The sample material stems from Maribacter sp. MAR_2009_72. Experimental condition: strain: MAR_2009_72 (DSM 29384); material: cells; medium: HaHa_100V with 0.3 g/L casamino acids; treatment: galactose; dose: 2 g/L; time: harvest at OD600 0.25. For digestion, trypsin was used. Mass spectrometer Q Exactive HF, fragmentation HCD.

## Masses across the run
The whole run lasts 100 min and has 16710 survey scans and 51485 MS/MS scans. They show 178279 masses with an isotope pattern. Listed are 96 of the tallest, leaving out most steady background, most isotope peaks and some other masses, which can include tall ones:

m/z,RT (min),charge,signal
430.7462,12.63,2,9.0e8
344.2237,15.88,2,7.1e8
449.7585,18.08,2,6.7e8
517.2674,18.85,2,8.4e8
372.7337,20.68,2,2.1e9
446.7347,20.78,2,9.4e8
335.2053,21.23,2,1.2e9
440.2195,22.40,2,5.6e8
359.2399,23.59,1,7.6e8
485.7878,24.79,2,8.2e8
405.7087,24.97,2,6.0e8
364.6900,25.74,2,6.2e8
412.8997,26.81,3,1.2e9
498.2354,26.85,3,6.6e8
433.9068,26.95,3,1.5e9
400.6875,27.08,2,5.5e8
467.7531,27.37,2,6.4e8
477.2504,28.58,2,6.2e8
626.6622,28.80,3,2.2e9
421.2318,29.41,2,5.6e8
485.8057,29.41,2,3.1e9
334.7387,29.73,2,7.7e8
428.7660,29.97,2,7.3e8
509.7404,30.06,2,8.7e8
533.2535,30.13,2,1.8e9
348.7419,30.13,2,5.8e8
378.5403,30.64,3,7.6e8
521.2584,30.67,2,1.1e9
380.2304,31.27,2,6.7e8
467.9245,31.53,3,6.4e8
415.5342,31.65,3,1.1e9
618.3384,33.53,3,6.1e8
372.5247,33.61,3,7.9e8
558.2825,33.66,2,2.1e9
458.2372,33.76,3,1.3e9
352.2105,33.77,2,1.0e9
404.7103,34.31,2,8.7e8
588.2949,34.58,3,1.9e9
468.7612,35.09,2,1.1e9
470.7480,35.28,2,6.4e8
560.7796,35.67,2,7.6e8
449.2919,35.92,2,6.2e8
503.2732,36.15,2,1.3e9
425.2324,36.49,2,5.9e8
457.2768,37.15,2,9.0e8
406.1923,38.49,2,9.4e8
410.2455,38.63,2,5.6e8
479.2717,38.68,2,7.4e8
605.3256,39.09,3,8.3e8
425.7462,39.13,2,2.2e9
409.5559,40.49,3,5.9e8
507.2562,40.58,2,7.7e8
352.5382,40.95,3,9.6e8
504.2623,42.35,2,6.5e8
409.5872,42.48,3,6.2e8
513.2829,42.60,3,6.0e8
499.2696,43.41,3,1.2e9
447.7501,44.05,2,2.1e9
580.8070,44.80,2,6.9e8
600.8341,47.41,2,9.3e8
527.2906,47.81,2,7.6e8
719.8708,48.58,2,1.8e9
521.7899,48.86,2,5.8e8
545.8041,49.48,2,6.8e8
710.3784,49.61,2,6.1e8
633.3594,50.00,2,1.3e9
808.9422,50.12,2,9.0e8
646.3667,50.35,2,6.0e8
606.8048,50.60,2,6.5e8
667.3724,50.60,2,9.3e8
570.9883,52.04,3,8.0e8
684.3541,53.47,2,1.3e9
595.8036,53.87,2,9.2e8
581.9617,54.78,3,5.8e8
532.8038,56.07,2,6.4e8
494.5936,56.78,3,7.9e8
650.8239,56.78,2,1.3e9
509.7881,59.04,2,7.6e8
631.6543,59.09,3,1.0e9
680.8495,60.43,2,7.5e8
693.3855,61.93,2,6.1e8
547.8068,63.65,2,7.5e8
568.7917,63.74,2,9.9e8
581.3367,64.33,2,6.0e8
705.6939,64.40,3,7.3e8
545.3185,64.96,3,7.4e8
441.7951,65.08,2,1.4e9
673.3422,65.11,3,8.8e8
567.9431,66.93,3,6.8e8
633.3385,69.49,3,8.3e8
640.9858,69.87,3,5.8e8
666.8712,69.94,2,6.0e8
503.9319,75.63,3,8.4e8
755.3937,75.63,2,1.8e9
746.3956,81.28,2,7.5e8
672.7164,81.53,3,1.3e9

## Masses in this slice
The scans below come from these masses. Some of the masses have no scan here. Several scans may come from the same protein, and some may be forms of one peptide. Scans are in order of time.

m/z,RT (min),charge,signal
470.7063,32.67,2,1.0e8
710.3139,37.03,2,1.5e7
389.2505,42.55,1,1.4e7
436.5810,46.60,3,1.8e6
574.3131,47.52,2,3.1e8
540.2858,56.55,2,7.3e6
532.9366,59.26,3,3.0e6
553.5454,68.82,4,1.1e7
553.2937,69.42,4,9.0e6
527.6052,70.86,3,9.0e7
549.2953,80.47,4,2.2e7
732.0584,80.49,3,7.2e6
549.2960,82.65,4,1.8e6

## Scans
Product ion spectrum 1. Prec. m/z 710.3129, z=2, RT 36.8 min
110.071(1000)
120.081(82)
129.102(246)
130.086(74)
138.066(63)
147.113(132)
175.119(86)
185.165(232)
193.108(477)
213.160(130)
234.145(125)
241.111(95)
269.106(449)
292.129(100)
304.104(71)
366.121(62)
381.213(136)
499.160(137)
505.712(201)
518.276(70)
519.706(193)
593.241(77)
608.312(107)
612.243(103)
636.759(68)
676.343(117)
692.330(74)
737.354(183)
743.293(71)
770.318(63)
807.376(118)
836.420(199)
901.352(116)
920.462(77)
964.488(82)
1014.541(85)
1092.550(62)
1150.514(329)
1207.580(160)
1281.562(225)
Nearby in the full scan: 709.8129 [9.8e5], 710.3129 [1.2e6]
Ion assignments:
- 147.113: y_1
- 234.145: y_2
- 381.213: y_3
- 518.276: y_4
- 676.343: y_6
- 807.376: y_7
- 920.462: y_8
- 1150.514: y_10
- 1281.562: y_11
- 269.106: b_2
- 499.160: b_4
- 612.243: b_5
- 743.293: b_6
- 901.352: b_8
- 519.706: b_9²⁺
- 593.241: b_10²⁺
- 636.759: b_11²⁺
- 129.102: y_1-H2O
- 130.086: y_1-NH3
- 366.121: b_3-H2O
- 241.111: a_2
- 110.071: imm. H
- 120.081: imm. F
First choice: HMDDIMTGHFSK selected as M+1
Posterior probability: 0.99
Other possibilities: -

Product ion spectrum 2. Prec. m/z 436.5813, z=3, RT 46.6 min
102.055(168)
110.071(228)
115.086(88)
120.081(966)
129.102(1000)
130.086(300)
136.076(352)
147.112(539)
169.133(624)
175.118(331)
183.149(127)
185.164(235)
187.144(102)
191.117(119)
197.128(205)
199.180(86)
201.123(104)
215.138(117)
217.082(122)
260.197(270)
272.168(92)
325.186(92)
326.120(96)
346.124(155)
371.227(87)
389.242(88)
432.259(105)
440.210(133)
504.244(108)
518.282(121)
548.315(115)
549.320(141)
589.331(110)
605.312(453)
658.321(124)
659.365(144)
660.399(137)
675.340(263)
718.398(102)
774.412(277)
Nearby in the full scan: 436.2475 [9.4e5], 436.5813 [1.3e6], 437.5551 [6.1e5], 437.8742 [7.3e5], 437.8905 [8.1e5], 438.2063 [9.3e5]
Ion assignments:
- 147.112: y_1
- 260.197: y_2
- 389.242: y_3
- 518.282: y_4
- 605.312: y_5
- 718.398: y_6
- 589.331: b_5
- 129.102: y_1-H2O
- 130.086: y_1-NH3
- 371.227: y_3-H2O
- 346.124: internal SEE
- 102.055: imm. E
- 120.081: imm. F
First choice: IKAFELSEELK selected as M+1
Posterior probability: 0.99
Other possibilities: -

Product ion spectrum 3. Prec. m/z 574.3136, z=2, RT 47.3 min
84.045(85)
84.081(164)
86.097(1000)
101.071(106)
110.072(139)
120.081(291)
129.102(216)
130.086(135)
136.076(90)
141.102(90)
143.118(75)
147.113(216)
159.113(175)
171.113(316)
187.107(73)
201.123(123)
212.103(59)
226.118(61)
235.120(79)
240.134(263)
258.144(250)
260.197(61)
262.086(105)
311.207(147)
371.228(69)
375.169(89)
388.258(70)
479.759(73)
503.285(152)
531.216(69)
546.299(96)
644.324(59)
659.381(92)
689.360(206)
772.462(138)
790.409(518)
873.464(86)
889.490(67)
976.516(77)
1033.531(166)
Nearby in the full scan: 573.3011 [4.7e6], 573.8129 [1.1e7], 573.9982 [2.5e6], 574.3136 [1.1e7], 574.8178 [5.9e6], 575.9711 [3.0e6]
Ion assignments:
- 147.113: y_1
- 260.197: y_2
- 388.258: y_3
- 503.285: y_4
- 689.360: y_5
- 790.409: y_6
- 976.516: y_8
- 1033.531: y_9
- 171.113: b_2
- 258.144: b_3
- 129.102: y_1-H2O
- 130.086: y_1-NH3
- 371.228: y_3-NH3
- 240.134: b_3-H2O
- 143.118: a_2
- 159.113: internal SV-CO
- 187.107: internal SV
- 201.123: internal VT
- 531.216: internal TWDQ
- 84.045: imm. Q-NH3
- 84.081: imm. K-NH3
- 86.097: imm. L/I
- 101.071: imm. Q
First choice: LGSVTWDQIK selected as M+1
Posterior probability: 0.90
Other possibilities: -

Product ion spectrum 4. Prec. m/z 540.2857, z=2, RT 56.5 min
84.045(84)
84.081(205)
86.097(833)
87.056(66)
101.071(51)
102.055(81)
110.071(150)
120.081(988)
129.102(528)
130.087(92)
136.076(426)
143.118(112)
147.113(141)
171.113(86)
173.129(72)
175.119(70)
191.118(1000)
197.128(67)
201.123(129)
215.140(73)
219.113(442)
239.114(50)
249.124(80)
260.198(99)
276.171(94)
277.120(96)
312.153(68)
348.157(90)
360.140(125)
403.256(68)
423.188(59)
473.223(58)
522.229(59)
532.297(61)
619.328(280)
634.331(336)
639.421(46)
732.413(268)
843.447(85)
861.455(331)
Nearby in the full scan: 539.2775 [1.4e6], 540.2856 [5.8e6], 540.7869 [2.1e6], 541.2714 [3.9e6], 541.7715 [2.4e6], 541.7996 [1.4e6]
Ion assignments:
- 147.113: y_1
- 260.198: y_2
- 403.256: y_3
- 532.297: y_4
- 619.328: y_5
- 732.413: y_6
- 861.455: y_7
- 219.113: b_2
- 348.157: b_3
- 129.102: y_1-H2O
- 130.087: y_1-NH3
- 843.447: y_7-H2O
- 191.118: a_2
- 173.129: internal LS-CO
- 201.123: internal LS
- 249.124: internal FE-CO
- 277.120: internal FE
- 360.140: internal SEE[+14.0157]
- 473.223: internal LSEE[+14.0157]
- 84.045: imm. E-H2O
- 84.081: imm. K-NH3
- 86.097: imm. L/I
- 102.055: imm. E
- 120.081: imm. F
First choice: AFELSEE[+14.0157]LK
Posterior probability: 0.85
Other possibilities: AFELSE[+14.0157]ELK, probability 0.05

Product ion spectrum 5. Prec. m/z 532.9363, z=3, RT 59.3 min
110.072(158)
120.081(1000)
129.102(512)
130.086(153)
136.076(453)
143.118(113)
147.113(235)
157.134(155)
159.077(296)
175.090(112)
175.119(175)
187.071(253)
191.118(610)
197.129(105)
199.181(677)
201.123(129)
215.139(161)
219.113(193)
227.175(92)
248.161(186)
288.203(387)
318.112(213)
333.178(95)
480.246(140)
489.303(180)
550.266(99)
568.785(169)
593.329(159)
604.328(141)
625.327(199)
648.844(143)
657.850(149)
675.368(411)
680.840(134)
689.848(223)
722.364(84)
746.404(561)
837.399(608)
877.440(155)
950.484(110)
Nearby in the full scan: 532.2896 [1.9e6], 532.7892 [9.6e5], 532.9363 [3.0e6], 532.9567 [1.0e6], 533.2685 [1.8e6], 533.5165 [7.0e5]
Ion assignments:
- 175.119: y_1
- 550.266: y_4
- 568.785: y_9²⁺
- 625.327: y_10²⁺
- 689.848: y_11²⁺
- 219.113: b_2
- 593.329: y_10-CH4SO²⁺
- 657.850: y_11-CH4SO²⁺
- 680.840: y_11-H2O²⁺
- 191.118: a_2
- 120.081: imm. F
First choice: AFELSEELKDIM[+15.9949]R
Posterior probability: 0.85
Other possibilities: -

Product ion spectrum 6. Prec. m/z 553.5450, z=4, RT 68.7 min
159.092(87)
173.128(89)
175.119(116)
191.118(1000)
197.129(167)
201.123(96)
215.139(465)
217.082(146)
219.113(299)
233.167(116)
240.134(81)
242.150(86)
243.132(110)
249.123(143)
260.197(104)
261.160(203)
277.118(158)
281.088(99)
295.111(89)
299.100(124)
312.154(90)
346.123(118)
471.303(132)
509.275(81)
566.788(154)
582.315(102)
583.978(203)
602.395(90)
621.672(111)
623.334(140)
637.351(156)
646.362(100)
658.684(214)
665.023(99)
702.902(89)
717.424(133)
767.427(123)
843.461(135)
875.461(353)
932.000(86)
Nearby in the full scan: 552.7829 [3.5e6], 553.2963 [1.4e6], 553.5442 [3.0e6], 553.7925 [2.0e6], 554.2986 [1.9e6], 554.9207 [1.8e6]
Ion assignments:
- 582.315: y_9²⁺
- 646.362: y_10²⁺
- 702.902: y_11²⁺
- 767.427: y_12²⁺
- 875.461: y_14²⁺
- 583.978: y_14³⁺
- 932.000: y_15²⁺
- 621.672: y_15³⁺
- 219.113: b_2
- 637.351: y_10-H2O²⁺
- 843.461: y_14-CH4SO²⁺
- 191.118: a_2
- 173.128: internal LS-CO
- 201.123: internal LS
- 215.139: internal EL-CO
- 217.082: internal SE
- 233.167: internal LF-CO
- 243.132: internal EL
- 249.123: internal FE-CO
- 261.160: internal LF
- 277.118: internal FE
- 346.123: internal SEE
First choice: AFELSEELKDIM[+15.9949]RPLFQK selected as M+1
Posterior probability: 0.90
Other possibilities: -

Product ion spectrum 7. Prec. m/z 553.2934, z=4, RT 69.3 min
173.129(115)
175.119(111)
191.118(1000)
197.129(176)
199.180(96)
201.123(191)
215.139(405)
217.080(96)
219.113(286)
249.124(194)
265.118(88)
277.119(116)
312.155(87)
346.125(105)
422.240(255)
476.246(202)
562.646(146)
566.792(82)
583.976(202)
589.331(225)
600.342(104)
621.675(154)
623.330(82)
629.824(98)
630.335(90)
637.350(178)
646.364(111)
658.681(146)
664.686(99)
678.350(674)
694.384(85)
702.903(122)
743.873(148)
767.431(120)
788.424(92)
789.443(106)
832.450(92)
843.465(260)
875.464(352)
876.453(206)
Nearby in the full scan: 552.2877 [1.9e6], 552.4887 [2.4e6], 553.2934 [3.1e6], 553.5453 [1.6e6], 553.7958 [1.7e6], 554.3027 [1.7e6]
Ion assignments:
- 422.240: y_3
- 646.364: y_10²⁺
- 702.903: y_11²⁺
- 767.431: y_12²⁺
- 875.464: y_14²⁺
- 583.976: y_14³⁺
- 621.675: y_15³⁺
- 664.686: y_16³⁺
- 219.113: b_2
- 637.350: y_10-H2O²⁺
- 694.384: y_11-NH3²⁺
- 843.465: y_14-CH4SO²⁺
- 191.118: a_2
- 173.129: internal LS-CO
- 201.123: internal LS
- 217.080: internal SE
- 249.124: internal FE-CO
- 277.119: internal FE
- 346.125: internal SEE
First choice: AFELSEELKDIM[+15.9949]RPLFQK
Posterior probability: 0.90
Other possibilities: -

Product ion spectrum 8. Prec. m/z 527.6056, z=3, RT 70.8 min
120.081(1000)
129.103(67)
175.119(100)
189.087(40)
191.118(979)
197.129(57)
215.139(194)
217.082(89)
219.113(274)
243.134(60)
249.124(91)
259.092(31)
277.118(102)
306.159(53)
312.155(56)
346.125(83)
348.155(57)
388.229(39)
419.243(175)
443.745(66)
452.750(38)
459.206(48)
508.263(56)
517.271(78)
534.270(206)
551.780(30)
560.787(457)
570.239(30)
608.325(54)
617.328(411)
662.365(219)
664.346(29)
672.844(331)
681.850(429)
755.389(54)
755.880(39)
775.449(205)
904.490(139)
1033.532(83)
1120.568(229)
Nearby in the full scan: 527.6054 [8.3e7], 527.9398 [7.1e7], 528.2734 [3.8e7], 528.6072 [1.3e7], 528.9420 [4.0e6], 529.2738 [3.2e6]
Relative to scan 5, this peptide measures about 15.99 Da lighter. The peaks in common include that scan's b_2 and y_1. Shifted by that mass, divided by the ion's charge: scan 5's y_4 to 534.270, y_9²⁺ to 560.787, y_10²⁺ to 617.328, y_11²⁺ to 681.850.
Ion assignments:
- 175.119: y_1
- 306.159: y_2
- 419.243: y_3
- 534.270: y_4
- 662.365: y_5
- 775.449: y_6
- 388.229: y_6²⁺
- 904.490: y_7
- 452.750: y_7²⁺
- 1033.532: y_8
- 517.271: y_8²⁺
- 1120.568: y_9
- 560.787: y_9²⁺
- 617.328: y_10²⁺
- 681.850: y_11²⁺
- 755.389: y_12²⁺
- 219.113: b_2
- 348.155: b_3
- 443.745: y_7-H2O²⁺
- 508.263: y_8-H2O²⁺
- 551.780: y_9-H2O²⁺
- 608.325: y_10-H2O²⁺
- 672.844: y_11-H2O²⁺
- 191.118: a_2
- 189.087: internal SE-CO
- 215.139: internal EL-CO
- 217.082: internal SE
- 243.134: internal EL
- 249.124: internal FE-CO
- 259.092: internal EE
- 277.118: internal FE
- 346.125: internal SEE
- 459.206: internal ELSE
- 120.081: imm. F
First choice: AFELSEELKDIMR
Posterior probability: 0.99
Other possibilities: -

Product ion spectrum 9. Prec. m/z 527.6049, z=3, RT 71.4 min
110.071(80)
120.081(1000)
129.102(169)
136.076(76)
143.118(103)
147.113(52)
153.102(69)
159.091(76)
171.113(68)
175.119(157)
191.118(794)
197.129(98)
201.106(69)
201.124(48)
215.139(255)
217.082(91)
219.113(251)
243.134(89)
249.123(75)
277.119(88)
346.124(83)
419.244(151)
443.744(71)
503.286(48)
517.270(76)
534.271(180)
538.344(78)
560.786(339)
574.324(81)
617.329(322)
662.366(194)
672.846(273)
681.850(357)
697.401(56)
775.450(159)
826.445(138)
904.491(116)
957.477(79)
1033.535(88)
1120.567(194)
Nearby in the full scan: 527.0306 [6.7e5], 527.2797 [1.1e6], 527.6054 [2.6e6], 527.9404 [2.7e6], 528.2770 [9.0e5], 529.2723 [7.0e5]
Same precursor as scan 8. The peaks in common include scan 8's y_6, y_7, y_8, y_8²⁺, y_9, y_9²⁺, y_10²⁺ and y_11²⁺.
Ion assignments:
- 175.119: y_1
- 419.244: y_3
- 534.271: y_4
- 662.366: y_5
- 775.450: y_6
- 904.491: y_7
- 1033.535: y_8
- 517.270: y_8²⁺
- 1120.567: y_9
- 560.786: y_9²⁺
- 617.329: y_10²⁺
- 681.850: y_11²⁺
- 219.113: b_2
- 443.744: y_7-H2O²⁺
- 672.846: y_11-H2O²⁺
- 191.118: a_2
- 201.124: internal LS
- 215.139: internal EL-CO
- 217.082: internal SE
- 243.134: internal EL
- 249.123: internal FE-CO
- 277.119: internal FE
- 346.124: internal SEE
- 120.081: imm. F
First choice: AFELSEELKDIMR
Posterior probability: 0.99
Other possibilities: -

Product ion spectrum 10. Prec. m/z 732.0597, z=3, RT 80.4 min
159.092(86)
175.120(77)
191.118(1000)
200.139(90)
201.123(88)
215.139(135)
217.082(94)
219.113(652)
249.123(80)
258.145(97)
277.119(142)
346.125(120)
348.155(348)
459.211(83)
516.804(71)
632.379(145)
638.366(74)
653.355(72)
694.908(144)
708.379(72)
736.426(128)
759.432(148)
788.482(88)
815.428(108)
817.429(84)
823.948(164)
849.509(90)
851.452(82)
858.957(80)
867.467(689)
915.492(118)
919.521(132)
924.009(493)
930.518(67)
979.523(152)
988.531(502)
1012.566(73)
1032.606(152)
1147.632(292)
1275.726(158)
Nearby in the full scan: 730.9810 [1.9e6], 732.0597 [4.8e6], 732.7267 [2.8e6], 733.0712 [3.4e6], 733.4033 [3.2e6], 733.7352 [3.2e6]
Against scan 7, this peptide measures about 15.99 Da lighter. The peaks in common include scan 7's b_2. Moved by the same mass, divided by the ion's charge: scan 7's y_10²⁺ to 638.366, y_11²⁺ to 694.908, y_12²⁺ to 759.432, y_14²⁺ to 867.467.
Ion assignments:
- 632.379: y_5
- 788.482: y_6
- 919.521: y_7
- 1032.606: y_8
- 516.804: y_8²⁺
- 1147.632: y_9
- 1275.726: y_10
- 638.366: y_10²⁺
- 694.908: y_11²⁺
- 759.432: y_12²⁺
- 823.948: y_13²⁺
- 867.467: y_14²⁺
- 924.009: y_15²⁺
- 988.531: y_16²⁺
- 708.379: y_17³⁺
- 219.113: b_2
- 348.155: b_3
- 258.145: y_2-NH3
- 858.957: y_14-NH3²⁺
- 915.492: y_15-NH3²⁺
- 979.523: y_16-H2O²⁺
- 191.118: a_2
- 201.123: internal LS
- 217.082: internal SE
- 249.123: internal FE-CO
- 277.119: internal FE
- 346.125: internal SEE
- 459.211: internal ELSE
First choice: AFELSEELKDIMRPLFQK
Posterior probability: 0.99
Other possibilities: -

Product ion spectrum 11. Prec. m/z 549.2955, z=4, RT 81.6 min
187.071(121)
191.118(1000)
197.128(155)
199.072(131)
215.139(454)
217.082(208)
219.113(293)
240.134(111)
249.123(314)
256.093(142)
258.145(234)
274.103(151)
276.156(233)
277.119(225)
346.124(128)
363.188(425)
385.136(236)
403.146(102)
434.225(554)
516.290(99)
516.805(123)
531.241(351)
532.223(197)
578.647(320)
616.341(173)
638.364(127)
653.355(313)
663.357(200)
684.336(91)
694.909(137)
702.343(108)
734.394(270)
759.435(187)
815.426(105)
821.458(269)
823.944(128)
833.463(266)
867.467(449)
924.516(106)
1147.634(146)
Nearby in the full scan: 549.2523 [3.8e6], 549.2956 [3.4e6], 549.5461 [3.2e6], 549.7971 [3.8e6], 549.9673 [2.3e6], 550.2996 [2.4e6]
Same neutral mass as scan 10, in a different charge state. Recurring here: that scan's b_2, y_8²⁺, y_9, y_10²⁺, y_11²⁺, y_12²⁺, y_13²⁺ and y_14²⁺.
Ion assignments:
- 516.805: y_8²⁺
- 1147.634: y_9
- 638.364: y_10²⁺
- 694.909: y_11²⁺
- 759.435: y_12²⁺
- 823.944: y_13²⁺
- 867.467: y_14²⁺
- 578.647: y_14³⁺
- 616.341: y_15³⁺
- 219.113: b_2
- 258.145: y_2-NH3
- 191.118: a_2
- 346.124: internal SEE
First choice: AFELSEELKDIMRPLFQK
Posterior probability: 0.99
Other possibilities: -

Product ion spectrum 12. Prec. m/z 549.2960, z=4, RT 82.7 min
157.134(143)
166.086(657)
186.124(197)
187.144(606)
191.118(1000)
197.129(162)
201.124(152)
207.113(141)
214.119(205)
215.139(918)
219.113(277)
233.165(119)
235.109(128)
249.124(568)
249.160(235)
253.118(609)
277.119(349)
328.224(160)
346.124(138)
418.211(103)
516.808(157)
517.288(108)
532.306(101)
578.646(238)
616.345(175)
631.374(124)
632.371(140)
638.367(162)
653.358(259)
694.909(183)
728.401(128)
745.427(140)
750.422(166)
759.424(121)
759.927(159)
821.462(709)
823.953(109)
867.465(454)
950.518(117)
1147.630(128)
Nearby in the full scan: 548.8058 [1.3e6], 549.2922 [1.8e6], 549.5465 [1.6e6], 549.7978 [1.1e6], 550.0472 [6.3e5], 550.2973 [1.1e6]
The same precursor as scan 11. The peaks in common include scan 11's y_9, y_10²⁺, y_11²⁺, y_12²⁺, y_13²⁺, y_14²⁺, y_14³⁺ and y_15³⁺.
Ion assignments:
- 632.371: y_5
- 516.808: y_8²⁺
- 1147.630: y_9
- 638.367: y_10²⁺
- 694.909: y_11²⁺
- 759.424: y_12²⁺
- 823.953: y_13²⁺
- 867.465: y_14²⁺
- 578.646: y_14³⁺
- 616.345: y_15³⁺
- 219.113: b_2
- 750.422: y_12-H2O²⁺
- 191.118: a_2
- 346.124: internal SEE
- 759.927: y_12²⁺ iso1
First choice: AFELSEELKDIMRPLFQK
Posterior probability: 0.99
Other possibilities: -

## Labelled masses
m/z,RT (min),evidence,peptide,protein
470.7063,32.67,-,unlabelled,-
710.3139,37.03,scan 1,HMDDIMTGHFSK selected as M+1,ilvC
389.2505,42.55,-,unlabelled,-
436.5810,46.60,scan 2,IKAFELSEELK selected as M+1,ilvC
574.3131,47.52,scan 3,LGSVTWDQIK selected as M+1,-
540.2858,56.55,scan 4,AFELSEE[+14.0157]LK (site uncertain),ilvC
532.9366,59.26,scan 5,AFELSEELKDIM[+15.9949]R,ilvC
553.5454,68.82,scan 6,AFELSEELKDIM[+15.9949]RPLFQK selected as M+1,ilvC
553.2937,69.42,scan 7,AFELSEELKDIM[+15.9949]RPLFQK,ilvC
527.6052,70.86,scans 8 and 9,AFELSEELKDIMR,ilvC
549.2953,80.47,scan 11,AFELSEELKDIMRPLFQK,ilvC
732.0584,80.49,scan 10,AFELSEELKDIMRPLFQK,ilvC
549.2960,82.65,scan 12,AFELSEELKDIMRPLFQK,ilvC

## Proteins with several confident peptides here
- Scans 1, 2, 4, 5, 6, 7, 8, 9, 10, 11 and 12: 5 peptides of Ketol-acid reductoisomerase (NADP(+)) (ilvC, A0A1H4R2J9, Maribacter dokdonensis). These scans cover residues 283-314 of its 491 residues.